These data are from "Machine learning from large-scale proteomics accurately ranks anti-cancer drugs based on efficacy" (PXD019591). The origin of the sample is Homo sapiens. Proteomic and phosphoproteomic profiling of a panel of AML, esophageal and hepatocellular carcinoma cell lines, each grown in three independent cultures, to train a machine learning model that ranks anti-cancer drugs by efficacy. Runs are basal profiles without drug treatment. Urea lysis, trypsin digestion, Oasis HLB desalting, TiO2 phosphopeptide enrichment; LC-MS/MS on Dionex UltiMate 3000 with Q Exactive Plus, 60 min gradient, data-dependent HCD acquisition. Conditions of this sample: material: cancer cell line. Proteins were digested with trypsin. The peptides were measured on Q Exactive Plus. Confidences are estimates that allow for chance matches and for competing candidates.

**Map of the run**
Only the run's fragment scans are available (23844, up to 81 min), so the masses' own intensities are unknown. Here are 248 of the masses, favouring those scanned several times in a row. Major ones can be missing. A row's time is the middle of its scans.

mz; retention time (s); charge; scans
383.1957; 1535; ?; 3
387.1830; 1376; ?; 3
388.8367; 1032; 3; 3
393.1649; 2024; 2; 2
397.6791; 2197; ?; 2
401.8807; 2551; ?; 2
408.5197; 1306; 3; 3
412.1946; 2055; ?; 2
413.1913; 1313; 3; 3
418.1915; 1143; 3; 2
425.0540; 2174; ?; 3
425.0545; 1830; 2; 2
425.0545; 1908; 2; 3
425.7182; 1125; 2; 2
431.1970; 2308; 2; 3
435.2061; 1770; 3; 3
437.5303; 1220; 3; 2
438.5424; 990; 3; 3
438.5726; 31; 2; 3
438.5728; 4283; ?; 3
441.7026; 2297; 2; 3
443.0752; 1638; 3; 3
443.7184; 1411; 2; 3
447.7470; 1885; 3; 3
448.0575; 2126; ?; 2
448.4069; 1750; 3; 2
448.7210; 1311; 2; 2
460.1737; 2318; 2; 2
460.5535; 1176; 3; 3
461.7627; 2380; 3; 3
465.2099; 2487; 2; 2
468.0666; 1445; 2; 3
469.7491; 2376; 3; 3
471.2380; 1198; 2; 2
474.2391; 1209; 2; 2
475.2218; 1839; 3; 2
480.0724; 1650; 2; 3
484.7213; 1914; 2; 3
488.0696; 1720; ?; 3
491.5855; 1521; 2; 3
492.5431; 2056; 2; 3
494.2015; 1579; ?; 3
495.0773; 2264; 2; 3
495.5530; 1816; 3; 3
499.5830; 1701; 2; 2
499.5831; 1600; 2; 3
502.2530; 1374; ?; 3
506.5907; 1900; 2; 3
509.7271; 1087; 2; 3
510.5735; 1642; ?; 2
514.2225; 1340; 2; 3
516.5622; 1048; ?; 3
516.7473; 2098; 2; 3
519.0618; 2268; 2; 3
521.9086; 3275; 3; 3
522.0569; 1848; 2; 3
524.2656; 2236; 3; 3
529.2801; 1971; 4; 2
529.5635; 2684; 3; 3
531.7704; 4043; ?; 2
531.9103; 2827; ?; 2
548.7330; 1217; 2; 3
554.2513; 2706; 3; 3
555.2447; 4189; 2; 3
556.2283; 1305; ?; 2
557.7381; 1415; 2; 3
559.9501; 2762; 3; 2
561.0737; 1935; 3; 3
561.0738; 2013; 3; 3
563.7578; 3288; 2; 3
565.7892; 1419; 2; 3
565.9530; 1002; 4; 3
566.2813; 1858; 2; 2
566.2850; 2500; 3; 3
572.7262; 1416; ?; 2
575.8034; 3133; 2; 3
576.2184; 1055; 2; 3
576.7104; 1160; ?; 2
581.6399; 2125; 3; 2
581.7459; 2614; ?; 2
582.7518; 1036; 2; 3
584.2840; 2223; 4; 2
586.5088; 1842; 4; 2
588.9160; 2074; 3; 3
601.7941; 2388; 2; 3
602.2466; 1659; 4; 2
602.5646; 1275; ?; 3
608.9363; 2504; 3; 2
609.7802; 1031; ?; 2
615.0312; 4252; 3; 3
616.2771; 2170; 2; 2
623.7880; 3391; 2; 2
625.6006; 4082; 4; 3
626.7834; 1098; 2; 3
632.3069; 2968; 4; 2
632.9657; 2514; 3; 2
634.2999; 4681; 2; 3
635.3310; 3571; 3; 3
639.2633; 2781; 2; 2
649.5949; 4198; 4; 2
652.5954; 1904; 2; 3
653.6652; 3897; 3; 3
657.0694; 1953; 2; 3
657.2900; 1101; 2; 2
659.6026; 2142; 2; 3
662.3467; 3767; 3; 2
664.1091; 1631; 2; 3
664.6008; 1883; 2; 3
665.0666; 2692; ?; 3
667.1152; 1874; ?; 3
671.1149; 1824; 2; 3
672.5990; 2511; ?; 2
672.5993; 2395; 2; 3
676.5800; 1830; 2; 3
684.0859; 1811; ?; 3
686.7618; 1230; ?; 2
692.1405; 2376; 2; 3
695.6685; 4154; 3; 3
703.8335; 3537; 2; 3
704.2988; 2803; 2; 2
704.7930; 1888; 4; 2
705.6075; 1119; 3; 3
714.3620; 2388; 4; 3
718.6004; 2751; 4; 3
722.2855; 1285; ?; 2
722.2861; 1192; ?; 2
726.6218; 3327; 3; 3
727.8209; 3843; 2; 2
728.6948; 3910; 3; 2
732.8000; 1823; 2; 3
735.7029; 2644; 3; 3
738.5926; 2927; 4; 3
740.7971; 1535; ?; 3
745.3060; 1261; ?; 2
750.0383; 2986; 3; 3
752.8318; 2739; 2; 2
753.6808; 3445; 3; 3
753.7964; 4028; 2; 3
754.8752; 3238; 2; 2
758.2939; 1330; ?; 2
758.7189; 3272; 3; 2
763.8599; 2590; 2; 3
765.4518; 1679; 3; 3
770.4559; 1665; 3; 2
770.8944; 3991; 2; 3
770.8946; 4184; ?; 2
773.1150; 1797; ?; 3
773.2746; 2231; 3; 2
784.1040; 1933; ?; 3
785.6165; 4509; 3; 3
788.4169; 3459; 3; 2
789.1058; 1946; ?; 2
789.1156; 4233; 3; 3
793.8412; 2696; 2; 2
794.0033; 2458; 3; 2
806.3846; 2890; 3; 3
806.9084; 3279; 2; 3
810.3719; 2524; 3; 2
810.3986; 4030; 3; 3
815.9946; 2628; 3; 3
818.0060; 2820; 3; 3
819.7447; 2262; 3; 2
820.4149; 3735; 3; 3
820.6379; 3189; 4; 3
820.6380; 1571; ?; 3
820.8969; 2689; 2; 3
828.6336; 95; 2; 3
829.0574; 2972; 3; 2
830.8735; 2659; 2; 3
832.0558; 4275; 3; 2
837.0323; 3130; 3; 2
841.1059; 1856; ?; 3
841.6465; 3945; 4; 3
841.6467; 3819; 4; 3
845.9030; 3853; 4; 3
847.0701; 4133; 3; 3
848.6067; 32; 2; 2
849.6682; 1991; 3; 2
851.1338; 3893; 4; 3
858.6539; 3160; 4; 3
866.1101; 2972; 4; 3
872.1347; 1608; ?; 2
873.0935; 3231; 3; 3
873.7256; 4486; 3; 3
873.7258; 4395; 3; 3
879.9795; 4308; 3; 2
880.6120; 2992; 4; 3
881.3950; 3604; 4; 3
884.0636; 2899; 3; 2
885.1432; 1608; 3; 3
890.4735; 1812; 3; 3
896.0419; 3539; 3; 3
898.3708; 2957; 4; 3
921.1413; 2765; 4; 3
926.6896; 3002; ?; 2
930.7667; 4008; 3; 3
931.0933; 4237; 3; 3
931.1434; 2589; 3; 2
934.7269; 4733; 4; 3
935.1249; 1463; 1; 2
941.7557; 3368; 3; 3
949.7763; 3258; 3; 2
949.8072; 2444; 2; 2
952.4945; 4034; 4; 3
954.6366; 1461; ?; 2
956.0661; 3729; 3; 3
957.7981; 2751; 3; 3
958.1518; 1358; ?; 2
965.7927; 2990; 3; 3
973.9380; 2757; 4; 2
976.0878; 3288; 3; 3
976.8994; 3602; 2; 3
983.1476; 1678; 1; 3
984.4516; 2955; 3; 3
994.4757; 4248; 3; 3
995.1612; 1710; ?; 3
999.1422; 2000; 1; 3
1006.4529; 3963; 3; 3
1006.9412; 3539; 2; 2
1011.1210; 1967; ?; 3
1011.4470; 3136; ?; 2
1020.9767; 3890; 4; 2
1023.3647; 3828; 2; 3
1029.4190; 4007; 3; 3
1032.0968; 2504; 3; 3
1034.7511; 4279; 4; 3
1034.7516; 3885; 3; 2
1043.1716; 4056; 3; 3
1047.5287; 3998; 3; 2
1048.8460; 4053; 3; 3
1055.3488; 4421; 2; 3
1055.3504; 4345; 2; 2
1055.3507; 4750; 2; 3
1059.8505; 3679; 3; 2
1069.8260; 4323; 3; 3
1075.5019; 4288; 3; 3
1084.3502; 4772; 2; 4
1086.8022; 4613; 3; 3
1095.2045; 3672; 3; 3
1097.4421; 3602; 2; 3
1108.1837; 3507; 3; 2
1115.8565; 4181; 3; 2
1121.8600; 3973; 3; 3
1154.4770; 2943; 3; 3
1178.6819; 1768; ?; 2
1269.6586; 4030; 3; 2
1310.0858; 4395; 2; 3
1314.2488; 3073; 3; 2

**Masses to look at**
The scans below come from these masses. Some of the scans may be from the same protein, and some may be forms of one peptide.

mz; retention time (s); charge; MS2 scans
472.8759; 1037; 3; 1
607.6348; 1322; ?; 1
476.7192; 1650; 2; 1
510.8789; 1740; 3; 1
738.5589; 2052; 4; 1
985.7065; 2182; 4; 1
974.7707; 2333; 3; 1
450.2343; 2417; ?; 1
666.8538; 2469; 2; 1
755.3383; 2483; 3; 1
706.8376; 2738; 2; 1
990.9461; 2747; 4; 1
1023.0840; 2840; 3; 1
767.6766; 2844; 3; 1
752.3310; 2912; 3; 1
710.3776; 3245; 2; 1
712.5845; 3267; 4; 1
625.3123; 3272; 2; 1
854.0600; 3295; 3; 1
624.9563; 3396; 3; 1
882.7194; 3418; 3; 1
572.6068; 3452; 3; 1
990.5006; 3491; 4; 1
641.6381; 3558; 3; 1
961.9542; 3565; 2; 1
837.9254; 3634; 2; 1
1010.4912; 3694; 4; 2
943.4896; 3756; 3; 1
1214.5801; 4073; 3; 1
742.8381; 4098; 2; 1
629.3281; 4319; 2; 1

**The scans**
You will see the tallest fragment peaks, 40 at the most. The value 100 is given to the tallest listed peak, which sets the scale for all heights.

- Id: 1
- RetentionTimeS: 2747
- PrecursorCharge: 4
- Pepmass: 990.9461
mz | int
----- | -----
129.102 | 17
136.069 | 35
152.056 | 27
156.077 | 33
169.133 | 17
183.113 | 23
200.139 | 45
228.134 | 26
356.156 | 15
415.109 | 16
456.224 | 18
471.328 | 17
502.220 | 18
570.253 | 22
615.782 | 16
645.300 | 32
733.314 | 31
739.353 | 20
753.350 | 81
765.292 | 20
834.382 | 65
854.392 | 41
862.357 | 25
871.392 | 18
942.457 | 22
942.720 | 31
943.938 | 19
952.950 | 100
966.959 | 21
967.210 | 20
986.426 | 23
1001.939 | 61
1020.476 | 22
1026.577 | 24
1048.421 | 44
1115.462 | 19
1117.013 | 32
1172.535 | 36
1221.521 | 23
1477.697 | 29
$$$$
Top candidate: QVPVM[Oxidation]QGTGMQGASIQGGSQPGGFS[Phospho]PGQNQVTPQDHEK
Certainty: 0.40
Not ruled out: QVPVMQGTGM[Oxidation]QGASIQGGSQPGGFS[Phospho]PGQNQVTPQDHEK (confidence 0.20)
The peaks do not settle the modification site.
From: Cleavage stimulation factor subunit 2 (CSTF2, P33240), if the peptide is right
Interpreted peaks for the first candidate:
m/z 753.350: y6
m/z 854.392: y7
m/z 1477.697: y13
m/z 739.353: y13^2+
m/z 1001.939: y18^2+
m/z 228.134: b2
m/z 129.102: y1-H2O
m/z 952.950: y18-H3PO4^2+
m/z 1221.521: y23-H2O^2+
m/z 200.139: a2

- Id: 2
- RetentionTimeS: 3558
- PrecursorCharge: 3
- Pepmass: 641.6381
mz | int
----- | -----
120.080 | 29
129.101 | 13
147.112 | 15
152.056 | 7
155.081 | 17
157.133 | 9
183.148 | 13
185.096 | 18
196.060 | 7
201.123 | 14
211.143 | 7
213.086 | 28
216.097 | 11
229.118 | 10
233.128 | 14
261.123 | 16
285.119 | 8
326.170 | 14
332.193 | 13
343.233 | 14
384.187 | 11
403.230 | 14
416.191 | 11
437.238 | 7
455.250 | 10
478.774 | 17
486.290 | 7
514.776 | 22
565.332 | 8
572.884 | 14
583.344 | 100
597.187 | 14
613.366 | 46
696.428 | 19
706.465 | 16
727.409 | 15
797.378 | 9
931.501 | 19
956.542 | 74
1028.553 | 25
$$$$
Top candidate: SQS[Phospho]VDINAPGFNPLAGAGK
Certainty: 0.90
Not ruled out: S[Phospho]QSVDINAPGFNPLAGAGK (confidence 0.05)
The peaks do not settle the modification site.
From: Oxidation resistance protein 1 (OXR1, Q8N573)
Interpreted peaks for the first candidate:
m/z 147.112: y1
m/z 332.193: y4
m/z 403.230: y5
m/z 613.366: y7
m/z 727.409: y8
m/z 931.501: y10
m/z 1028.553: y11
m/z 514.776: y11^2+
m/z 216.097: b2
m/z 597.187: b5
m/z 129.101: y1-H2O
m/z 285.119: b3-H3PO4
m/z 384.187: b4-H3PO4
m/z 797.378: b8-H3PO4
m/z 416.191: int. PGFN
m/z 120.080: imm(F)

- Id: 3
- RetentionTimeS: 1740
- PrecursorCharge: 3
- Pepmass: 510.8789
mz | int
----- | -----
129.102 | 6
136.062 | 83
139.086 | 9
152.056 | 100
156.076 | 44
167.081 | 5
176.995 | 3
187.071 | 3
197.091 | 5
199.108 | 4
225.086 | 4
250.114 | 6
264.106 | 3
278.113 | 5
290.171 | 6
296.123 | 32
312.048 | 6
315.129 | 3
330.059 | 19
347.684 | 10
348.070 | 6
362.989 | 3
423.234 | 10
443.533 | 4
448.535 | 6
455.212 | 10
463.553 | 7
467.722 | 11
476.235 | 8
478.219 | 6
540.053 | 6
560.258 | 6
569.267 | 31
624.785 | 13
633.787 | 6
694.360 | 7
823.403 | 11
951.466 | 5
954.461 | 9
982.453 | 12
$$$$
Top candidate: S[Phospho]PEGEQEDRPGLH
Certainty: 0.99
From: Lymphocyte-specific protein 1 (LSP1, P33241)
Interpreted peaks:
m/z 156.076: y1
m/z 423.234: y4
m/z 290.171: y5^2+
m/z 694.360: y6
m/z 347.684: y6^2+
m/z 823.403: y7
m/z 951.466: y8
m/z 476.235: y8^2+
m/z 569.267: y10^2+
m/z 633.787: y11^2+
m/z 455.212: y12^3+
m/z 467.722: y8-NH3^2+
m/z 560.258: y10-H2O^2+
m/z 624.785: y11-H2O^2+
m/z 167.081: b2-H3PO4
m/z 296.123: b3-H3PO4
m/z 478.219: precursor-H3PO4^3+
m/z 315.129: int. GEQ

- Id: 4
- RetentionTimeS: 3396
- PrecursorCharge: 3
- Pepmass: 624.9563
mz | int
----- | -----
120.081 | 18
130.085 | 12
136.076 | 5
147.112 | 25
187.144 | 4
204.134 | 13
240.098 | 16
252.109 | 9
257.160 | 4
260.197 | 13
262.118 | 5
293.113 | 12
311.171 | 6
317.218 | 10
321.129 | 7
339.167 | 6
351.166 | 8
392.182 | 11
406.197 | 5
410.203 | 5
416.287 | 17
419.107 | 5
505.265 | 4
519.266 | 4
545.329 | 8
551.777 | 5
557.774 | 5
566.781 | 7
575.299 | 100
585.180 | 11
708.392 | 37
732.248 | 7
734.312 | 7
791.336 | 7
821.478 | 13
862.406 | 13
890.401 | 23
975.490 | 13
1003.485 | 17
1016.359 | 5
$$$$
Top candidate: NHS[Phospho]PSFNSTIYEVIGK
Certainty: 0.99
From: Natural killer cell receptor 2B4 (CD244, Q9BZW8)
Interpreted peaks:
m/z 147.112: y1
m/z 204.134: y2
m/z 317.218: y3
m/z 416.287: y4
m/z 545.329: y5
m/z 708.392: y6
m/z 821.478: y7
m/z 252.109: b2
m/z 419.107: b3
m/z 130.085: y1-NH3
m/z 321.129: b3-H3PO4
m/z 585.180: b5-H2O
m/z 732.248: b6-H2O
m/z 392.182: int. YEV
m/z 406.197: int. IYE
m/z 505.265: int. IYEV
m/z 120.081: imm(F)
m/z 136.076: imm(Y)

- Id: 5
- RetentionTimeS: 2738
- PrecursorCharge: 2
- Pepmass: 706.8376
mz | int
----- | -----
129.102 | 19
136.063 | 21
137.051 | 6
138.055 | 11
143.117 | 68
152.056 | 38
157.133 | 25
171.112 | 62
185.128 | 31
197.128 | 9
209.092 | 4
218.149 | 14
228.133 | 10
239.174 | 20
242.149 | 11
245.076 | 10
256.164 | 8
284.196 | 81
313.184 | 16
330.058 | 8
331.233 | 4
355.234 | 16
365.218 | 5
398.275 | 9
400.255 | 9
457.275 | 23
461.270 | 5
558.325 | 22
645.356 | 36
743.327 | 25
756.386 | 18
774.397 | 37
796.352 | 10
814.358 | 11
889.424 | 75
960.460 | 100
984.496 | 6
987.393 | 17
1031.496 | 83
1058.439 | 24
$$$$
Top candidate: GILAADESTGS[Phospho]IAK
Certainty: 0.95
From: Fructose-bisphosphate aldolase A (ALDOA, P04075)
Interpreted peaks:
m/z 218.149: y2
m/z 331.233: y3
m/z 743.327: y7
m/z 987.393: y9
m/z 1058.439: y10
m/z 171.112: b2
m/z 284.196: b3
m/z 355.234: b4
m/z 129.102: y1-H2O
m/z 400.255: y4-H3PO4
m/z 457.275: y5-H3PO4
m/z 558.325: y6-H3PO4
m/z 645.356: y7-H3PO4
m/z 774.397: y8-H3PO4
m/z 889.424: y9-H3PO4
m/z 960.460: y10-H3PO4
m/z 1031.496: y11-H3PO4
m/z 143.117: a2
m/z 157.133: int. LA-CO
m/z 185.128: int. LA
m/z 245.076: int. DE
m/z 256.164: int. LAA

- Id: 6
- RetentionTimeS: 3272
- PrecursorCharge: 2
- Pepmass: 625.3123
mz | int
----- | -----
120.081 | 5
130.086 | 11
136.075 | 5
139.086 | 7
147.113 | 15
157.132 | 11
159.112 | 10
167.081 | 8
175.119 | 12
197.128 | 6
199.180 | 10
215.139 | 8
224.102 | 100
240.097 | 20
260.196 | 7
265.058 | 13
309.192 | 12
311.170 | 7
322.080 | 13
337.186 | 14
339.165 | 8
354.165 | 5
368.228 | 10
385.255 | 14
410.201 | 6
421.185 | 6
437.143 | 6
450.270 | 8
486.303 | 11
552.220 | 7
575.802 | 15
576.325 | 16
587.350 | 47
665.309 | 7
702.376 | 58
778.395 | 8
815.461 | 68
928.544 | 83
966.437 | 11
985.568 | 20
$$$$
Top candidate: S[Phospho]PGLLDTTPIR
Certainty: 0.99
From: Structure-specific endonuclease subunit SLX4 (SLX4, Q8IY92)
Interpreted peaks:
m/z 175.119: y1
m/z 385.255: y3
m/z 486.303: y4
m/z 587.350: y5
m/z 702.376: y6
m/z 815.461: y7
m/z 928.544: y8
m/z 985.568: y9
m/z 265.058: b2
m/z 322.080: b3
m/z 368.228: y3-NH3
m/z 167.081: b2-H3PO4
m/z 224.102: b3-H3PO4
m/z 337.186: b4-H3PO4
m/z 450.270: b5-H3PO4
m/z 576.325: precursor-H3PO4^2+

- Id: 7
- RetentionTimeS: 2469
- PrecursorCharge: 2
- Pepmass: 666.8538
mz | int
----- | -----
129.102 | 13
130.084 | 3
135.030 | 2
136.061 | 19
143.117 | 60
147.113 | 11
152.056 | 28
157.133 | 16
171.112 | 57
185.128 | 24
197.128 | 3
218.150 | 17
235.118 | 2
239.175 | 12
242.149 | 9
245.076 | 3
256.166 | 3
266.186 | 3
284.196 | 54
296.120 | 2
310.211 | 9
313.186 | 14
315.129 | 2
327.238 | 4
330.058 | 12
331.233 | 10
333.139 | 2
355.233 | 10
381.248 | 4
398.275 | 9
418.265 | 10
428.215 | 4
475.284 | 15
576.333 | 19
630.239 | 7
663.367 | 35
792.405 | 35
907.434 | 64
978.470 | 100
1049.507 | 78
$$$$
Compared with scan 5, this peptide measures about 79.97 Da lighter. Recurring here: scan 5's b2, b3, b4, y2 and y3. Shifted by that mass: that scan's y7 to 663.367, y9 to 907.434, y10 to 978.470.
Top candidate: GILAADESTGSIAK
Certainty: 0.99
From: Fructose-bisphosphate aldolase A (ALDOA, P04075)
Interpreted peaks:
m/z 147.113: y1
m/z 218.150: y2
m/z 331.233: y3
m/z 418.265: y4
m/z 475.284: y5
m/z 576.333: y6
m/z 663.367: y7
m/z 792.405: y8
m/z 907.434: y9
m/z 978.470: y10
m/z 1049.507: y11
m/z 171.112: b2
m/z 284.196: b3
m/z 355.233: b4
m/z 129.102: y1-H2O
m/z 130.084: y1-NH3
m/z 266.186: b3-H2O
m/z 143.117: a2
m/z 327.238: a4
m/z 157.133: int. LA-CO
m/z 185.128: int. LA
m/z 245.076: int. DE
m/z 256.166: int. LAA
m/z 333.139: int. STGS

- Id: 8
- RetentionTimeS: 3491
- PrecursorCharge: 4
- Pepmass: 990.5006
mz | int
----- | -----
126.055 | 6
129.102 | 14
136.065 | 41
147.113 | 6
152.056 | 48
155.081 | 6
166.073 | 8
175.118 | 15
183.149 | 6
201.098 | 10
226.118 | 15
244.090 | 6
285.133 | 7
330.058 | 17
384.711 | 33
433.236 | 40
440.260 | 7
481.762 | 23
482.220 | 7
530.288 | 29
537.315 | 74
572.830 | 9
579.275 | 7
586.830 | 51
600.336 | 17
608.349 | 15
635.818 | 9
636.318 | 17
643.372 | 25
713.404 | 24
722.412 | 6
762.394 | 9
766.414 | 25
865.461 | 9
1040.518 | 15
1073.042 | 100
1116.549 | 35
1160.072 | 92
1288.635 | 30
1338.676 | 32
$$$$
Top candidate: GS[Phospho]PPRPPPPPPLLGTVSSPSSSPTHLWTGEVSAAPPPAR
Certainty: 0.90
From: Protein FAM117B (FAM117B, Q6P1L5)
Interpreted peaks:
m/z 175.118: y1
m/z 440.260: y4
m/z 537.315: y5
m/z 608.349: y6
m/z 766.414: y8
m/z 1338.676: y13
m/z 1073.042: y21^2+
m/z 1116.549: y22^2+
m/z 1160.072: y23^2+
m/z 1288.635: y26^2+
m/z 482.220: b9^2+
m/z 579.275: b11^2+
m/z 635.818: b12^2+
m/z 384.711: b8-H3PO4^2+
m/z 865.461: b9-H3PO4
m/z 433.236: b9-H3PO4^2+
m/z 481.762: b10-H3PO4^2+
m/z 586.830: b12-H3PO4^2+
m/z 643.372: b13-H3PO4^2+
m/z 722.412: b15-H3PO4^2+
m/z 762.394: b15-H2O^2+

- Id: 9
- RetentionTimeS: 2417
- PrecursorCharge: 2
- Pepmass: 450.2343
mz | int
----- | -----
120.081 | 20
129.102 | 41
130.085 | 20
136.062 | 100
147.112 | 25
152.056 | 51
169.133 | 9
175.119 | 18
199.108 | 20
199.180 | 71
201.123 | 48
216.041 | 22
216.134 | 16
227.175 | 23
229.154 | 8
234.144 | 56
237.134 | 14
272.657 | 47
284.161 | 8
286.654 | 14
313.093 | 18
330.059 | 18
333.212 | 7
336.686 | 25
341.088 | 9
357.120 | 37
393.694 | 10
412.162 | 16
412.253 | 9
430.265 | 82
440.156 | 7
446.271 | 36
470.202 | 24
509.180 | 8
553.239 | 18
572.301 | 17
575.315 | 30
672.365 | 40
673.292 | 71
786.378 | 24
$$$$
Top candidate: LLY[Phospho]PVSK
Certainty: 0.99
From: Phosphatidylinositol 3-kinase regulatory subunit alpha (PIK3R1, P27986) (or a close relative)
Interpreted peaks:
m/z 147.112: y1
m/z 234.144: y2
m/z 333.212: y3
m/z 430.265: y4
m/z 673.292: y5
m/z 786.378: y6
m/z 393.694: y6^2+
m/z 227.175: b2
m/z 470.202: b3
m/z 129.102: y1-H2O
m/z 130.085: y1-NH3
m/z 216.134: y2-H2O
m/z 412.253: y4-H2O
m/z 199.180: a2
m/z 284.161: int. PVS
m/z 440.156: int. Y[Phospho]PV
m/z 553.239: int. LY[Phospho]PV
m/z 216.041: imm(Y(ph))

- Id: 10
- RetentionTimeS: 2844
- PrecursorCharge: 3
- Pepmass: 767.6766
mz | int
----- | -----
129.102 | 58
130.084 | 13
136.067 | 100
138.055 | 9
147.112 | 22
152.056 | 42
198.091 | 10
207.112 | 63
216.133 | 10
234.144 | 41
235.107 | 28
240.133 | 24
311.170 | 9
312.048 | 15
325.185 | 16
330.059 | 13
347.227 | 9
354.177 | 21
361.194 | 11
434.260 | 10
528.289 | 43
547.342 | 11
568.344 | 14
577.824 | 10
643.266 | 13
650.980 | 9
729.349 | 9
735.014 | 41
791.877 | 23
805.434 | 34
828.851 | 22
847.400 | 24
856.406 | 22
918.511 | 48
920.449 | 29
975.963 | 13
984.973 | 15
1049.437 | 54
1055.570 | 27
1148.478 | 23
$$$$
Top candidate: AYEKEDS[Phospho]DEVHLEELSLSK
Certainty: 0.99
From: Lymphocyte-specific protein 1 (LSP1, P33241)
Interpreted peaks:
m/z 147.112: y1
m/z 234.144: y2
m/z 347.227: y3
m/z 434.260: y4
m/z 547.342: y5
m/z 805.434: y7
m/z 918.511: y8
m/z 1055.570: y9
m/z 528.289: y9^2+
m/z 577.824: y10^2+
m/z 235.107: b2
m/z 129.102: y1-H2O
m/z 130.084: y1-NH3
m/z 216.133: y2-H2O
m/z 791.877: y14-H3PO4^2+
m/z 856.406: y15-H3PO4^2+
m/z 920.449: y16-H3PO4^2+
m/z 984.973: y17-H3PO4^2+
m/z 1148.478: b10-H3PO4
m/z 643.266: b11-H3PO4^2+
m/z 828.851: b14-H3PO4^2+
m/z 207.112: a2
m/z 735.014: precursor-H3PO4^3+

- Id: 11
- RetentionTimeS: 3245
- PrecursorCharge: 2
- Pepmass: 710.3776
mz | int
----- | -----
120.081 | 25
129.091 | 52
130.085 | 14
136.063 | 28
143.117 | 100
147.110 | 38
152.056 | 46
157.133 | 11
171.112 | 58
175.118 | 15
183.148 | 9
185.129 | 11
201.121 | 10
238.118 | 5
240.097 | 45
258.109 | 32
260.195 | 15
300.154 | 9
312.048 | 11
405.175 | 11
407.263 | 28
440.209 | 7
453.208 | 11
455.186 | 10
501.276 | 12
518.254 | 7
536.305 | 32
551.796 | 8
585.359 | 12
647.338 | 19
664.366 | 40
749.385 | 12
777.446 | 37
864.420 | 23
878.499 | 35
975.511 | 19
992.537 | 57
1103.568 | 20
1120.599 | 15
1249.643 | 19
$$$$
Top candidate: AVEQNTLQEFLK
Certainty: 0.99
From: SH3 domain-binding glutamic acid-rich-like protein 3 (SH3BGRL3, Q9H299)
Interpreted peaks:
m/z 147.110: y1
m/z 260.195: y2
m/z 407.263: y3
m/z 536.305: y4
m/z 664.366: y5
m/z 777.446: y6
m/z 878.499: y7
m/z 992.537: y8
m/z 1120.599: y9
m/z 1249.643: y10
m/z 171.112: b2
m/z 300.154: b3
m/z 130.085: y1-NH3
m/z 647.338: y5-NH3
m/z 975.511: y8-NH3
m/z 1103.568: y9-NH3
m/z 551.796: y9-H2O^2+
m/z 143.117: a2
m/z 240.097: int. EQ-H2O
m/z 258.109: int. EQ
m/z 405.175: int. QEF
m/z 120.081: imm(F)

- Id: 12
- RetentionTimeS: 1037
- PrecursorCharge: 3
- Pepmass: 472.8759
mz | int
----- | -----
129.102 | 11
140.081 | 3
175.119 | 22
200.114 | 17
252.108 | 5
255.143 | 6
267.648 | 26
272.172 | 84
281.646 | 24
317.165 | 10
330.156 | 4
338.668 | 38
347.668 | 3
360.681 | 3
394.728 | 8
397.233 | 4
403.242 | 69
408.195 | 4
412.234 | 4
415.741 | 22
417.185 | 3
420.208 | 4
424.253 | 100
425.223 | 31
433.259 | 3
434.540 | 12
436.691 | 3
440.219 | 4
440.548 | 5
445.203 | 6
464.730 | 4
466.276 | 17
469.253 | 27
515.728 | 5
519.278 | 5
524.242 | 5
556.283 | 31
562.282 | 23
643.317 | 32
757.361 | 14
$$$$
Top candidate: no confident match

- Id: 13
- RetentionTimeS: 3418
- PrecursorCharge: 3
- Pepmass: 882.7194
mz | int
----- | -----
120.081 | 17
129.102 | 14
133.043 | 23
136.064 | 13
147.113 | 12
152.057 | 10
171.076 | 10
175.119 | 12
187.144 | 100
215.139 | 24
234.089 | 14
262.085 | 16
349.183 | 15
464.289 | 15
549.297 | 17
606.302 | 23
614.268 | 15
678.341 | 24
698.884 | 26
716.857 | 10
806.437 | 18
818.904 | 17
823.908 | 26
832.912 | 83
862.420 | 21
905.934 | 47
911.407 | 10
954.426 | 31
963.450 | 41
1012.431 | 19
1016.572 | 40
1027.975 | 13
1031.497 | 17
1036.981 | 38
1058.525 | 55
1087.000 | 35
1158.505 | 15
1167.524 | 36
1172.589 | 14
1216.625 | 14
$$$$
Top candidate: TIC[Carbamidomethyl]TFDSSGFESMS[Phospho]PIKETVSSR
Certainty: 0.90
Not ruled out: TIC[Carbamidomethyl]TFDSSGFES[Phospho]MSPIKETVSSR (confidence 0.05)
The peaks do not settle the modification site.
From: Cell division cycle-associated protein 2 (CDCA2, Q69YH5)
Interpreted peaks for the first candidate:
m/z 175.119: y1
m/z 349.183: y3
m/z 549.297: y5
m/z 678.341: y6
m/z 806.437: y7
m/z 1016.572: y9
m/z 911.407: y16^2+
m/z 1012.431: y18^2+
m/z 215.139: b2
m/z 1216.625: y11-H3PO4
m/z 716.857: y13-H3PO4^2+
m/z 818.904: y15-H3PO4^2+
m/z 862.420: y16-H3PO4^2+
m/z 905.934: y17-H3PO4^2+
m/z 963.450: y18-H3PO4^2+
m/z 1036.981: y19-H3PO4^2+
m/z 1167.524: y21-H3PO4^2+
m/z 187.144: a2
m/z 234.089: int. C[Carbamidomethyl]T-CO
m/z 262.085: int. C[Carbamidomethyl]T
m/z 120.081: imm(F)
m/z 133.043: imm(C(cam))

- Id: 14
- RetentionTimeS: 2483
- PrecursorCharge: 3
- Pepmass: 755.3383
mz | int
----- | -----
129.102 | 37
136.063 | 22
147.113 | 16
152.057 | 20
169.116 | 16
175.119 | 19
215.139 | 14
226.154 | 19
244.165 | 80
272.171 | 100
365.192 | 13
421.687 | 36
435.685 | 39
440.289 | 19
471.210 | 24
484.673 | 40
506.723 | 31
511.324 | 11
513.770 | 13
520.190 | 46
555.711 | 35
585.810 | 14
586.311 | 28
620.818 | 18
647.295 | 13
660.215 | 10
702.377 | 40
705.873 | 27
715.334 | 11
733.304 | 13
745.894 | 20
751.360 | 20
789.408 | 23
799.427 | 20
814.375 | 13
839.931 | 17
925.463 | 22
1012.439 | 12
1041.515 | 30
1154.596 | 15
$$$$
Top candidate: [Gln->pyro-Glu]-QS[Phospho]PFHGNHAAINQC[Carbamidomethyl]QAPVPK
Certainty: 0.99
From: Protein FAM117B (FAM117B, Q6P1L5)
Interpreted peaks:
m/z 147.113: y1
m/z 244.165: y2
m/z 440.289: y4
m/z 511.324: y5
m/z 1041.515: y9
m/z 1154.596: y10
m/z 660.215: b5
m/z 484.673: b8^2+
m/z 520.190: b9^2+
m/z 555.711: b10^2+
m/z 733.304: b13^2+
m/z 129.102: y1-H2O
m/z 226.154: y2-H2O
m/z 435.685: b8-H3PO4^2+
m/z 1012.439: b10-H3PO4
m/z 506.723: b10-H3PO4^2+

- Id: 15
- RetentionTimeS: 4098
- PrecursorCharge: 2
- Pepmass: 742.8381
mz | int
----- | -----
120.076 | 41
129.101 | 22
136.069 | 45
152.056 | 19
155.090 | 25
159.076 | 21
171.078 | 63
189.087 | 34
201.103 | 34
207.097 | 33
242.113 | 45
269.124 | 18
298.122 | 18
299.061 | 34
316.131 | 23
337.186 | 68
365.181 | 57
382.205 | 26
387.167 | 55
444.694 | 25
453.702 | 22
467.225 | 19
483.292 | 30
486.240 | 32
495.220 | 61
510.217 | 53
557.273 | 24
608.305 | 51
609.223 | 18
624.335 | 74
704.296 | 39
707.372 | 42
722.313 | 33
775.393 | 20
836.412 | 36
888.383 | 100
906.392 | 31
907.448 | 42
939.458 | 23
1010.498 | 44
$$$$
Top candidate: QAS[Phospho]IELPSMAVAST
Certainty: 0.99
From: Lymphocyte-specific protein 1 (LSP1, P33241)
Interpreted peaks:
m/z 207.097: y2
m/z 609.223: b5
m/z 722.313: b6
m/z 906.392: b8
m/z 189.087: y2-H2O
m/z 269.124: b3-H3PO4
m/z 382.205: b4-H3PO4
m/z 624.335: b6-H3PO4
m/z 704.296: b6-H2O
m/z 888.383: b8-H2O
m/z 939.458: b9-H3PO4
m/z 1010.498: b10-H3PO4
m/z 298.122: int. PSM-H2O
m/z 316.131: int. PSM
m/z 387.167: int. PSMA
m/z 486.240: int. PSMAV
m/z 557.273: int. PSMAVA

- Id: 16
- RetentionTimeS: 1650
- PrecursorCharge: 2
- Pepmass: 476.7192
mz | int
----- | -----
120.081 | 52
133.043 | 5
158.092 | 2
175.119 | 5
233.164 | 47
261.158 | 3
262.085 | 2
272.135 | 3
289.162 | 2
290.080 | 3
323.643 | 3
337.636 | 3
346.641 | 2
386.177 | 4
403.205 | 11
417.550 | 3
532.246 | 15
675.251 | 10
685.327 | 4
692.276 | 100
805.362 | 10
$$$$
Top candidate: FIC[Carbamidomethyl]ENNR
Certainty: 0.99
From: Pyruvate dehydrogenase E1 component subunit alpha, somatic form, mitochondrial (PDHA1, P08559)
Interpreted peaks:
m/z 175.119: y1
m/z 289.162: y2
m/z 403.205: y3
m/z 532.246: y4
m/z 692.276: y5
m/z 346.641: y5^2+
m/z 805.362: y6
m/z 261.158: b2
m/z 158.092: y1-NH3
m/z 272.135: y2-NH3
m/z 386.177: y3-NH3
m/z 675.251: y5-NH3
m/z 337.636: y5-H2O^2+
m/z 233.164: a2
m/z 262.085: int. C[Carbamidomethyl]E-CO
m/z 290.080: int. C[Carbamidomethyl]E
m/z 120.081: imm(F)
m/z 133.043: imm(C(cam))

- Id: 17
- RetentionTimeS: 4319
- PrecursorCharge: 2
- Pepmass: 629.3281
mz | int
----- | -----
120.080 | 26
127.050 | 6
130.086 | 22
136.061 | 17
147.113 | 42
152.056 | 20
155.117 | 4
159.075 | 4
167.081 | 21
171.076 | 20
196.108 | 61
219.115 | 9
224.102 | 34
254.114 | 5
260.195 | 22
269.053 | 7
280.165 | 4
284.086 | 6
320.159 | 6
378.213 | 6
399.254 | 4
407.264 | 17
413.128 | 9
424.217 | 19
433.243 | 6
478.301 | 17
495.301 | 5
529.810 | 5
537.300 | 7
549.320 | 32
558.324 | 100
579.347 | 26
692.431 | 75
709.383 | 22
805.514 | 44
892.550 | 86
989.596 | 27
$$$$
Top candidate: TS[Phospho]PSILTAFLK
Certainty: 0.95
From: G protein-regulated inducer of neurite outgrowth 3 (GPRIN3, Q6ZVF9)
Interpreted peaks:
m/z 147.113: y1
m/z 260.195: y2
m/z 407.264: y3
m/z 478.301: y4
m/z 579.347: y5
m/z 692.431: y6
m/z 805.514: y7
m/z 892.550: y8
m/z 989.596: y9
m/z 495.301: y9^2+
m/z 269.053: b2
m/z 130.086: y1-NH3
m/z 529.810: y10-H3PO4^2+
m/z 171.076: b2-H3PO4
m/z 320.159: int. TAF
m/z 433.243: int. LTAF
m/z 120.080: imm(F)

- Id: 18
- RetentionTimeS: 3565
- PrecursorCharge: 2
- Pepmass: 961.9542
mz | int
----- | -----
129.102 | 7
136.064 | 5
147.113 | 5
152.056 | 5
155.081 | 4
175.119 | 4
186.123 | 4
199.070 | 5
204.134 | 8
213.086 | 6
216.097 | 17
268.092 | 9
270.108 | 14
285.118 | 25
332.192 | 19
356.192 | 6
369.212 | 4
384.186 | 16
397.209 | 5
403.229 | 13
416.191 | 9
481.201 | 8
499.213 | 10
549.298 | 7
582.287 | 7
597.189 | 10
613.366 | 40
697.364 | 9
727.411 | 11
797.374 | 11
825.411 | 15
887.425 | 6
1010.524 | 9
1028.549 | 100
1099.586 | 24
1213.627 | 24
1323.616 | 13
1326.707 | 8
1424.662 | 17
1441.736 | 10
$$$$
The same neutral mass as scan 2, at another charge and at about the same time. Shared peaks include that scan's b2, b5, y1, y4, y5, y7, y8 and y11.
Top candidate: SQS[Phospho]VDINAPGFNPLAGAGK
Certainty: 0.99
From: Oxidation resistance protein 1 (OXR1, Q8N573)
Interpreted peaks:
m/z 147.113: y1
m/z 204.134: y2
m/z 332.192: y4
m/z 403.229: y5
m/z 613.366: y7
m/z 727.411: y8
m/z 1028.549: y11
m/z 1099.586: y12
m/z 1213.627: y13
m/z 1326.707: y14
m/z 1441.736: y15
m/z 216.097: b2
m/z 597.189: b5
m/z 129.102: y1-H2O
m/z 186.123: y2-H2O
m/z 199.070: b2-NH3
m/z 285.118: b3-H3PO4
m/z 384.186: b4-H3PO4
m/z 499.213: b5-H3PO4
m/z 797.374: b8-H3PO4
m/z 155.081: int. PG
m/z 416.191: int. PGFN

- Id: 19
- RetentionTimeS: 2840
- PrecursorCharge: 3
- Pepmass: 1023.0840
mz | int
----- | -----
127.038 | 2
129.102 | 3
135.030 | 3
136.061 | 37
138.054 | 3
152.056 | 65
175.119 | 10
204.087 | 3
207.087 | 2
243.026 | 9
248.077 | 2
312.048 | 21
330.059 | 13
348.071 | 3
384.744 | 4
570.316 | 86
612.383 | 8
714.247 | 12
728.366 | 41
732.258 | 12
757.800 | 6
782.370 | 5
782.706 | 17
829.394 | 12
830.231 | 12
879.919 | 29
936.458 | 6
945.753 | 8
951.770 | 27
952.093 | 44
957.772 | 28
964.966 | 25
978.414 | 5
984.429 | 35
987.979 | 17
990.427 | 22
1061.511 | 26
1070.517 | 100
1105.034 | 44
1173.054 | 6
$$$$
Top candidate: [Gln->pyro-Glu]-QS[Phospho]SEEHS[Phospho]PNGLTSDNSDGQGERPLNLR
Certainty: 0.50
Not ruled out: [Gln->pyro-Glu]-QSS[Phospho]EEHS[Phospho]PNGLTSDNSDGQGERPLNLR (confidence 0.40)
The peaks do not settle the modification site.
From: NGFI-A-binding protein 1 (NAB1, Q13506)
Interpreted peaks for the first candidate:
m/z 175.119: y1
m/z 612.383: y5
m/z 384.744: y6^2+
m/z 570.316: y10^2+
m/z 728.366: y13^2+
m/z 829.394: y15^2+
m/z 879.919: y16^2+
m/z 936.458: y17^2+
m/z 964.966: y18^2+
m/z 1070.517: y20^2+
m/z 1061.511: y20-H2O^2+
m/z 1105.034: y21-H3PO4^2+
m/z 830.231: b7-H3PO4
m/z 990.427: precursor-H3PO4^3+

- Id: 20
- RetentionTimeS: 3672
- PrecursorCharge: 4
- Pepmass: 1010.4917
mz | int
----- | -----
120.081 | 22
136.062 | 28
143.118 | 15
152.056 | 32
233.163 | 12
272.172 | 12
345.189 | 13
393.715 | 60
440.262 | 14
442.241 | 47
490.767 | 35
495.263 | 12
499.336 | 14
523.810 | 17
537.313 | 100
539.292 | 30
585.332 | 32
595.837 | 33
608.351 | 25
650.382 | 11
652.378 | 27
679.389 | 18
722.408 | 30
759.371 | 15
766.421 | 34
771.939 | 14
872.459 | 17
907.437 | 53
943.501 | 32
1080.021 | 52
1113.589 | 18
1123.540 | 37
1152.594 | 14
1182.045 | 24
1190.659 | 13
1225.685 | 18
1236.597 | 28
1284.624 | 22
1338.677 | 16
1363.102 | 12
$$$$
Top candidate: GSPPRPPPPPPLLGT[Phospho]VSSPSSS[Phospho]PTHLWTGEVSAAPPPAR
Certainty: 0.15
Not ruled out: GSPPRPPPPPPLLGTVSS[Phospho]PSSS[Phospho]PTHLWTGEVSAAPPPAR (confidence 0.15); GSPPRPPPPPPLLGT[Phospho]VSS[Phospho]PSSSPTHLWTGEVSAAPPPAR (confidence 0.10)
The peaks do not settle the modification site.
From: Protein FAM117B (FAM117B, Q6P1L5), if the peptide is right
Interpreted peaks for the first candidate:
m/z 440.262: y4
m/z 537.313: y5
m/z 608.351: y6
m/z 679.389: y7
m/z 766.421: y8
m/z 1152.594: y12
m/z 1338.677: y13
m/z 495.263: b5
m/z 345.189: b7^2+
m/z 393.715: b8^2+
m/z 442.241: b9^2+
m/z 490.767: b10^2+
m/z 539.292: b11^2+
m/z 1190.659: b12
m/z 595.837: b12^2+
m/z 652.378: b13^2+
m/z 722.408: b15-H3PO4^2+
m/z 771.939: b16-H3PO4^2+

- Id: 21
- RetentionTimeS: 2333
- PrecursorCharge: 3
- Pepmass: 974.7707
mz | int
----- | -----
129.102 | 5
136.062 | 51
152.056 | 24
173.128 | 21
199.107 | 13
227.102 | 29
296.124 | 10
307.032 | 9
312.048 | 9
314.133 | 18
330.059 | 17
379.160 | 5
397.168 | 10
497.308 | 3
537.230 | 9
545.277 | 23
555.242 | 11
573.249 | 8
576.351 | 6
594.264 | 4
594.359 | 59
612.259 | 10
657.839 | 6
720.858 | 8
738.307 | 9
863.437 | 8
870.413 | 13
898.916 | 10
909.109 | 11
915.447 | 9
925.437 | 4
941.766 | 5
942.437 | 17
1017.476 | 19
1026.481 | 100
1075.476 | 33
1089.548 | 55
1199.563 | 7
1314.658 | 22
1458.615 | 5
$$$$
Top candidate: SLPESTSAPASGPSDGS[Phospho]PQPC[Carbamidomethyl]THPPGPVK
Certainty: 0.85
From: NF-kappa-B inhibitor epsilon (NFKBIE, O00221)
Interpreted peaks:
m/z 497.308: y5
m/z 594.359: y6
m/z 1089.548: y10
m/z 545.277: y10^2+
m/z 1314.658: y12
m/z 657.839: y12^2+
m/z 1075.476: y21^2+
m/z 870.413: b9
m/z 129.102: y1-H2O
m/z 720.858: y14-H3PO4^2+
m/z 898.916: y18-H3PO4^2+
m/z 942.437: y19-H3PO4^2+
m/z 1026.481: y21-H3PO4^2+
m/z 1199.563: y25-H3PO4^2+
m/z 173.128: a2
m/z 199.107: int. PE-CO
m/z 227.102: int. PE
m/z 296.124: int. PES-H2O
m/z 314.133: int. PES
m/z 573.249: int. PESTSA

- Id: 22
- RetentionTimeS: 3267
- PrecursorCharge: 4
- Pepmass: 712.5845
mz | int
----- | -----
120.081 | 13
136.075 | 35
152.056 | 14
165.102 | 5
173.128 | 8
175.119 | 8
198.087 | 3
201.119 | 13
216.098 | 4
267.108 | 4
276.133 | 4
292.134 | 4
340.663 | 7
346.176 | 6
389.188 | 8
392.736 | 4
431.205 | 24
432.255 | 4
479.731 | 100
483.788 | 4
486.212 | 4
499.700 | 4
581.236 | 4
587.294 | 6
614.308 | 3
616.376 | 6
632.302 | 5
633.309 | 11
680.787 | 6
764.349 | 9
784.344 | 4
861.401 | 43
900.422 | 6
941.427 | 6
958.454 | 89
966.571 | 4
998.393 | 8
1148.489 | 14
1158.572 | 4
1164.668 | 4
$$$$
Top candidate: LSYPPHSVS[Phospho]PTDINTSLPPMSSFHR
Certainty: 0.70
Not ruled out: LSYPPHS[Phospho]VSPTDINTSLPPMSSFHR (confidence 0.10); LSYPPHSVSPT[Phospho]DINTSLPPMSSFHR (confidence 0.05)
The peaks do not settle the modification site.
From: Transcription factor 12 (TCF12, Q99081)
Interpreted peaks for the first candidate:
m/z 175.119: y1
m/z 633.309: y5
m/z 764.349: y6
m/z 861.401: y7
m/z 431.205: y7^2+
m/z 958.454: y8
m/z 479.731: y8^2+
m/z 1158.572: y10
m/z 941.427: y8-NH3
m/z 346.176: b3-H2O
m/z 632.302: b12-H3PO4^2+
m/z 173.128: a2
m/z 198.087: int. NT-H2O
m/z 216.098: int. NT
m/z 120.081: imm(F)
m/z 136.075: imm(Y)

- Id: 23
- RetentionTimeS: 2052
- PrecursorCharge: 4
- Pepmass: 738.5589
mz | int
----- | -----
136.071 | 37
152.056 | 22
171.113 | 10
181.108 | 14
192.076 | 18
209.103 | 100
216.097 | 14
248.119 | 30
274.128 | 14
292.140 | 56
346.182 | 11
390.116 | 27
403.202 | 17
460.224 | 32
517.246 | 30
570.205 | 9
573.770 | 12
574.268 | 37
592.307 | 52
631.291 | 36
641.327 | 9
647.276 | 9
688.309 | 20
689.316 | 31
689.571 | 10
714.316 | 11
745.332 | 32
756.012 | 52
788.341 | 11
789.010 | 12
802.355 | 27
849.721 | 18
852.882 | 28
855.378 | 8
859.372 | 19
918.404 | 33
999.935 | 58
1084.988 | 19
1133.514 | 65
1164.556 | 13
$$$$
Top candidate: AHT[Phospho]PTPGIYMGRPTHS[Phospho]GGGGGGGGGGGGGGGGR
Certainty: 0.85
Not ruled out: AHT[Phospho]PTPGIYMGRPT[Phospho]HSGGGGGGGGGGGGGGGGR (confidence 0.15)
The peaks do not settle the modification site.
From: Transformer-2 protein homolog alpha (TRA2A, Q13595)
Interpreted peaks for the first candidate:
m/z 346.182: y4
m/z 403.202: y5
m/z 460.224: y6
m/z 517.246: y7
m/z 574.268: y8
m/z 631.291: y9
m/z 688.309: y10
m/z 745.332: y11
m/z 802.355: y12
m/z 859.372: y13
m/z 209.103: b2
m/z 390.116: b3
m/z 855.378: b8
m/z 647.276: y19-H3PO4^2+
m/z 852.882: y23-H3PO4^2+
m/z 918.404: y24-H3PO4^2+
m/z 999.935: y25-H3PO4^2+
m/z 1084.988: y27-H3PO4^2+
m/z 1133.514: y28-H3PO4^2+
m/z 292.140: b3-H3PO4
m/z 570.205: b5-H2O
m/z 181.108: a2
m/z 171.113: int. GI

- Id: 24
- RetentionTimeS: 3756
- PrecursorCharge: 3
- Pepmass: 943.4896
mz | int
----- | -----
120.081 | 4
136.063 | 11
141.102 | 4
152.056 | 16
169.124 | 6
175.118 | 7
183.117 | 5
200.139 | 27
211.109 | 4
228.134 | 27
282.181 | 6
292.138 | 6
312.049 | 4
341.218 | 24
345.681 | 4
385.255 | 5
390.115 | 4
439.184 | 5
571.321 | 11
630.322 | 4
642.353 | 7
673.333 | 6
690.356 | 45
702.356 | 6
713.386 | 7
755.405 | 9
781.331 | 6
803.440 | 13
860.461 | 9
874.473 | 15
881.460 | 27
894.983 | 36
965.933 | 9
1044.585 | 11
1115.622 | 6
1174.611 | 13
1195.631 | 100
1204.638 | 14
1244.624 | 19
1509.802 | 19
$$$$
Top candidate: NLLPAYRPNLS[Phospho]PPAEAGLALPPTGYR
Certainty: 0.90
From: Zinc finger protein 687 (ZNF687, Q8N1G0)
Interpreted peaks:
m/z 175.118: y1
m/z 690.356: y6
m/z 345.681: y6^2+
m/z 803.440: y7
m/z 874.473: y8
m/z 1044.585: y10
m/z 1115.622: y11
m/z 1509.802: y15
m/z 755.405: y15^2+
m/z 1244.624: y23^2+
m/z 228.134: b2
m/z 341.218: b3
m/z 673.333: y6-NH3
m/z 1195.631: y23-H3PO4^2+
m/z 211.109: b2-NH3
m/z 200.139: a2
m/z 282.181: int. LPA

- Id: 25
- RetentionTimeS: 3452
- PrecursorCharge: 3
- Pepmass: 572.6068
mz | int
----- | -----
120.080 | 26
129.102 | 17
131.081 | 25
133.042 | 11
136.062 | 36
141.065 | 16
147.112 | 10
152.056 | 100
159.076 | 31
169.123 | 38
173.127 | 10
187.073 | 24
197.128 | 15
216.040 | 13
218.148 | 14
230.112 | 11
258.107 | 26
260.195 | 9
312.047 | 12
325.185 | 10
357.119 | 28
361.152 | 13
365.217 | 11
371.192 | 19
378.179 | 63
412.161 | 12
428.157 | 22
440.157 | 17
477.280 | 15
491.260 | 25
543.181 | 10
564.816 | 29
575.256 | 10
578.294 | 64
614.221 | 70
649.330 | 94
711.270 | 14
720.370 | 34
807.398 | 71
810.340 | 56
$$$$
Top candidate: ADALY[Phospho]PVVSAASIC[Carbamidomethyl]AK
Certainty: 0.99
From: Ribonuclease H2 subunit A (RNASEH2A, O75792)
Interpreted peaks:
m/z 147.112: y1
m/z 218.148: y2
m/z 378.179: y3
m/z 491.260: y4
m/z 578.294: y5
m/z 649.330: y6
m/z 720.370: y7
m/z 807.398: y8
m/z 187.073: b2
m/z 258.107: b3
m/z 371.192: b4
m/z 614.221: b5
m/z 711.270: b6
m/z 810.340: b7
m/z 129.102: y1-H2O
m/z 361.152: y3-NH3
m/z 159.076: a2
m/z 230.112: a3
m/z 197.128: int. PV
m/z 357.119: int. LY[Phospho]
m/z 428.157: int. ALY[Phospho]
m/z 440.157: int. Y[Phospho]PV
m/z 543.181: int. DALY[Phospho]
m/z 133.042: imm(C(cam))
m/z 216.040: imm(Y(ph))

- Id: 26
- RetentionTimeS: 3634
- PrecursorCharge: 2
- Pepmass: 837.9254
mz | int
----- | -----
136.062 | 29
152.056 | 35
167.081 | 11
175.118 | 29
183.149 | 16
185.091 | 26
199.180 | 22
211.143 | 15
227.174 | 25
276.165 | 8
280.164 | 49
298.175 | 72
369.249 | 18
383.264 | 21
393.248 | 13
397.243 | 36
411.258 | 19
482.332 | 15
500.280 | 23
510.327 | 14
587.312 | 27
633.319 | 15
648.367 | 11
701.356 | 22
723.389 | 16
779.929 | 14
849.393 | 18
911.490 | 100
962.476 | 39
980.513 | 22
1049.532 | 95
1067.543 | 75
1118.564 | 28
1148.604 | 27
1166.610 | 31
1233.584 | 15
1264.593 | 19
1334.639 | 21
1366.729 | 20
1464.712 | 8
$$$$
Top candidate: IPSIVSS[Phospho]PLNSPLDR
Certainty: 0.98
From: Nuclear pore complex protein Nup153 (NUP153, P49790)
Interpreted peaks:
m/z 175.118: y1
m/z 500.280: y4
m/z 587.312: y5
m/z 701.356: y6
m/z 911.490: y8
m/z 1264.593: y11
m/z 1464.712: y13
m/z 211.143: b2
m/z 298.175: b3
m/z 411.258: b4
m/z 510.327: b5
m/z 980.513: y9-H3PO4
m/z 1067.543: y10-H3PO4
m/z 1166.610: y11-H3PO4
m/z 1366.729: y13-H3PO4
m/z 280.164: b3-H2O
m/z 393.248: b4-H2O
m/z 183.149: a2
m/z 383.264: a4
m/z 482.332: a5
m/z 167.081: int. PS-H2O
m/z 185.091: int. PS
m/z 397.243: int. PSIV

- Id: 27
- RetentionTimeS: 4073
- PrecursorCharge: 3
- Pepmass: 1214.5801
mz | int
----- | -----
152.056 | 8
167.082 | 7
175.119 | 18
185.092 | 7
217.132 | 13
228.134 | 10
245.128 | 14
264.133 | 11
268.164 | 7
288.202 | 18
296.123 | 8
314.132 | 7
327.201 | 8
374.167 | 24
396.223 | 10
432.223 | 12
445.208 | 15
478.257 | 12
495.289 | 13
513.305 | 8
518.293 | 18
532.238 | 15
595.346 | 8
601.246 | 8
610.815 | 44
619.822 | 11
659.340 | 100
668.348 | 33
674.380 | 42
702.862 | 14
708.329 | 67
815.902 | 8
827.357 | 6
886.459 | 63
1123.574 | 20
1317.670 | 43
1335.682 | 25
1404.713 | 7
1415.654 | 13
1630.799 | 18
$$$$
Top candidate: QVVSVVQDEEVGLPFEASPESPPPAS[Phospho]PDGVTEIR
Certainty: 0.90
From: Protein Niban 2 (NIBAN2, Q96TA1)
Interpreted peaks:
m/z 175.119: y1
m/z 288.202: y2
m/z 518.293: y4
m/z 674.380: y6
m/z 886.459: y8
m/z 1415.654: y13
m/z 708.329: y13^2+
m/z 228.134: b2
m/z 327.201: b3
m/z 513.305: b5
m/z 1123.574: y11-H3PO4
m/z 610.815: y12-H3PO4^2+
m/z 1317.670: y13-H3PO4
m/z 659.340: y13-H3PO4^2+
m/z 1404.713: y14-H3PO4
m/z 702.862: y14-H3PO4^2+
m/z 1630.799: y16-H3PO4
m/z 815.902: y16-H3PO4^2+
m/z 396.223: b4-H2O
m/z 495.289: b5-H2O
m/z 595.346: b6-NH3
m/z 167.082: int. SP-H2O
m/z 185.092: int. SP
m/z 217.132: int. PF-CO
m/z 245.128: int. PF
m/z 268.164: int. GLP
m/z 296.123: int. SPE-H2O
m/z 314.132: int. SPE
m/z 374.167: int. PFE
m/z 445.208: int. PFEA
m/z 532.238: int. PFEAS

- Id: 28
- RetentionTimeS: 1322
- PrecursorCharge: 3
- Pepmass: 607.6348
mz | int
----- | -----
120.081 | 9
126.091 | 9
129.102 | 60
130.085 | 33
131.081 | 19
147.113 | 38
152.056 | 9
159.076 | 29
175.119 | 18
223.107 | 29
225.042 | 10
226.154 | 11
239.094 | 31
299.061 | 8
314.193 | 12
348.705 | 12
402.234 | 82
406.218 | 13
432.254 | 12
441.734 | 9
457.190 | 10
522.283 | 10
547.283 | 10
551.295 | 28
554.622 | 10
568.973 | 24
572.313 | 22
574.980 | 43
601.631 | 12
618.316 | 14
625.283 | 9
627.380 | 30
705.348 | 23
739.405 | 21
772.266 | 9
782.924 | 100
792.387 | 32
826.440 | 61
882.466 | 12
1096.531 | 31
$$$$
Top candidate: none found

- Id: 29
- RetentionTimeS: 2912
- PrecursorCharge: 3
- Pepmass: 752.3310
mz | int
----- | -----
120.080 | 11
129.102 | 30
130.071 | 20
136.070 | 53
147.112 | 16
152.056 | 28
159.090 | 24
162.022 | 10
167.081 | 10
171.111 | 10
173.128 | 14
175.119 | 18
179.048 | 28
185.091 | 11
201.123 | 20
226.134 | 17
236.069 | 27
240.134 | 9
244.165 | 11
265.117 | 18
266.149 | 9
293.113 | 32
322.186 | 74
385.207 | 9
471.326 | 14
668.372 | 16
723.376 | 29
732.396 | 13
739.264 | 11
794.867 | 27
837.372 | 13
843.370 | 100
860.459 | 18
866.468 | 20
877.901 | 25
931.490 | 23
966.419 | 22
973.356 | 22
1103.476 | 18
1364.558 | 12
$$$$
Top candidate: LSTTPS[Phospho]PTSSLHEDGVEDFR
Certainty: 0.80
Not ruled out: LSTT[Phospho]PSPTSSLHEDGVEDFR (confidence 0.05)
The peaks do not settle the modification site.
From: TOX high mobility group box family member 4 (TOX4, O94842)
Interpreted peaks for the first candidate:
m/z 175.119: y1
m/z 322.186: y2
m/z 837.372: y7
m/z 966.419: y8
m/z 1103.476: y9
m/z 794.867: y14^2+
m/z 201.123: b2
m/z 877.901: y16-H3PO4^2+
m/z 385.207: b4-H2O
m/z 173.128: a2
m/z 120.080: imm(F)

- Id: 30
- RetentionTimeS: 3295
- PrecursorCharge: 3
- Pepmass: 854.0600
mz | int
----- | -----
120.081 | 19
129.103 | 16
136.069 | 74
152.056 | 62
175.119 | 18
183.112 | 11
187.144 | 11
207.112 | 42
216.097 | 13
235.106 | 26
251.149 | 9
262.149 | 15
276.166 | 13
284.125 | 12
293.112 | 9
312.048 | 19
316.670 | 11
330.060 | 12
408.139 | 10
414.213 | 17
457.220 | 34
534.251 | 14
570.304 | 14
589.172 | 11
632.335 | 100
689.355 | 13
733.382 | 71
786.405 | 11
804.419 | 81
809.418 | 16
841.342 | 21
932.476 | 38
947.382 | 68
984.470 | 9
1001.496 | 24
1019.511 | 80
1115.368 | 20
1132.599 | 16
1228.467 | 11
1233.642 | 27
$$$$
Top candidate: SFYEDGGDEDIVTISQATPSSVSR
Certainty: 0.99
From: NSFL1 cofactor p47 (NSFL1C, Q9UNZ2)
Interpreted peaks:
m/z 175.119: y1
m/z 262.149: y2
m/z 632.335: y6
m/z 316.670: y6^2+
m/z 733.382: y7
m/z 804.419: y8
m/z 932.476: y9
m/z 1019.511: y10
m/z 1132.599: y11
m/z 1233.642: y12
m/z 235.106: b2
m/z 1115.368: b10
m/z 1228.467: b11
m/z 786.405: y8-H2O
m/z 1001.496: y10-H2O
m/z 207.112: a2
m/z 216.097: int. SQ
m/z 293.112: int. YE
m/z 408.139: int. YED
m/z 120.081: imm(F)

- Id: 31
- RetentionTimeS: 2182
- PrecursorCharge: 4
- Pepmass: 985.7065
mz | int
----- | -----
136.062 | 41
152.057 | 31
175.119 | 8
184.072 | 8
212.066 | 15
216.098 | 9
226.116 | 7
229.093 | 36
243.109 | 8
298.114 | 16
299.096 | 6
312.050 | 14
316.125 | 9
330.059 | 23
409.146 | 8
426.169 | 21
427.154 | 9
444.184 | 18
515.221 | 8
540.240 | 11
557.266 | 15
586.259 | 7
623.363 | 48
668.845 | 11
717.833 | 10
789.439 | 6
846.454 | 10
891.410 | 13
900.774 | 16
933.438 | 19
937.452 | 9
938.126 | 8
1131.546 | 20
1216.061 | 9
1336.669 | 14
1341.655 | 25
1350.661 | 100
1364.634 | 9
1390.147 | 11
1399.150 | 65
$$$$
Top candidate: NNSQIASGQNQPQAAAGSHQLSMGQPHNAAGPS[Phospho]PHTLR
Certainty: 0.90
From: Rho GTPase-activating protein 17 (ARHGAP17, Q68EM7)
Interpreted peaks:
m/z 175.119: y1
m/z 623.363: y5
m/z 717.833: y13^2+
m/z 1216.061: y23^2+
m/z 933.438: y27^3+
m/z 229.093: b2
m/z 316.125: b3
m/z 444.184: b4
m/z 557.266: b5
m/z 789.439: y7-H3PO4
m/z 846.454: y8-H3PO4
m/z 668.845: y13-H3PO4^2+
m/z 1131.546: y22-H3PO4^2+
m/z 1350.661: y27-H3PO4^2+
m/z 212.066: b2-NH3
m/z 298.114: b3-H2O
m/z 299.096: b3-NH3
m/z 426.169: b4-H2O
m/z 427.154: b4-NH3
m/z 540.240: b5-NH3
m/z 216.098: int. SQ
m/z 226.116: int. QP
m/z 243.109: int. QN

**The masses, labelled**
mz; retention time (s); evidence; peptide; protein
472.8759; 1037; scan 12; not assigned; -
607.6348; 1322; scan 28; not assigned; -
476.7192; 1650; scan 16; FIC[Carbamidomethyl]ENNR; PDHA1
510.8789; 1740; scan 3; S[Phospho]PEGEQEDRPGLH; LSP1
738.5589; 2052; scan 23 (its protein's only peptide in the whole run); AHT[Phospho]PTPGIYMGRPTHS[Phospho]GGGGGGGGGGGGGGGGR (site uncertain); TRA2A (rests on one peptide)
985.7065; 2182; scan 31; NNSQIASGQNQPQAAAGSHQLSMGQPHNAAGPS[Phospho]PHTLR; ARHGAP17
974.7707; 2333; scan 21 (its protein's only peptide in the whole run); SLPESTSAPASGPSDGS[Phospho]PQPC[Carbamidomethyl]THPPGPVK; NFKBIE (rests on one peptide)
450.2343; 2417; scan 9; LLY[Phospho]PVSK; PIK3R1 (or a close relative)
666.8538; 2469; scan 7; GILAADESTGSIAK; ALDOA
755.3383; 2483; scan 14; [Gln->pyro-Glu]-QS[Phospho]PFHGNHAAINQC[Carbamidomethyl]QAPVPK; FAM117B
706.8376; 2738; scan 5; GILAADESTGS[Phospho]IAK; ALDOA
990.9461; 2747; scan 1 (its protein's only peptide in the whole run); QVPVM[Oxidation]QGTGMQGASIQGGSQPGGFS[Phospho]PGQNQVTPQDHEK (only a guess); CSTF2, if the peptide is right (rests on one peptide)
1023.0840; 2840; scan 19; [Gln->pyro-Glu]-QS[Phospho]SEEHS[Phospho]PNGLTSDNSDGQGERPLNLR (site uncertain); NAB1
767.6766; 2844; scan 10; AYEKEDS[Phospho]DEVHLEELSLSK; LSP1
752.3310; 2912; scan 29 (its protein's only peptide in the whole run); LSTTPS[Phospho]PTSSLHEDGVEDFR (site uncertain); TOX4 (rests on one peptide)
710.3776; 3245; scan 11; AVEQNTLQEFLK; SH3BGRL3
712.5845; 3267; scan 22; LSYPPHSVS[Phospho]PTDINTSLPPMSSFHR (site uncertain); TCF12
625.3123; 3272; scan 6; S[Phospho]PGLLDTTPIR; SLX4
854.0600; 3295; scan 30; SFYEDGGDEDIVTISQATPSSVSR; NSFL1C
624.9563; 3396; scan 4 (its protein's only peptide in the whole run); NHS[Phospho]PSFNSTIYEVIGK; CD244 (rests on one peptide)
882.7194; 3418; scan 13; TIC[Carbamidomethyl]TFDSSGFESMS[Phospho]PIKETVSSR (site uncertain); CDCA2
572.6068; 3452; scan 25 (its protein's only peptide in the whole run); ADALY[Phospho]PVVSAASIC[Carbamidomethyl]AK; RNASEH2A (rests on one peptide)
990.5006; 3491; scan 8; GS[Phospho]PPRPPPPPPLLGTVSSPSSSPTHLWTGEVSAAPPPAR; FAM117B
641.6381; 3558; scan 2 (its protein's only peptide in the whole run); SQS[Phospho]VDINAPGFNPLAGAGK (site uncertain); OXR1 (rests on one peptide)
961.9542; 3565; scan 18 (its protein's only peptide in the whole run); SQS[Phospho]VDINAPGFNPLAGAGK; OXR1 (rests on one peptide)
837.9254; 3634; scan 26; IPSIVSS[Phospho]PLNSPLDR; NUP153
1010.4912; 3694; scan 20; GSPPRPPPPPPLLGT[Phospho]VSSPSSS[Phospho]PTHLWTGEVSAAPPPAR (only a guess); FAM117B, if the peptide is right
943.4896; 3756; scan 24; NLLPAYRPNLS[Phospho]PPAEAGLALPPTGYR; ZNF687
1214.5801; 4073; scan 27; QVVSVVQDEEVGLPFEASPESPPPAS[Phospho]PDGVTEIR; NIBAN2
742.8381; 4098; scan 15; QAS[Phospho]IELPSMAVAST; LSP1
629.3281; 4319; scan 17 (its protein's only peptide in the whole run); TS[Phospho]PSILTAFLK; GPRIN3 (rests on one peptide)

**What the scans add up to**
- Scans 3, 10 and 15: 3 peptides of Lymphocyte-specific protein 1 (LSP1, P33241). These scans cover residues 111-142 and 250-263 of its 339 residues.
- Scans 8 and 14: 2 peptides of Protein FAM117B (FAM117B, Q6P1L5). These scans cover residues 135-173 and 306-325 of its 589 residues. Scan 20 may belong here too.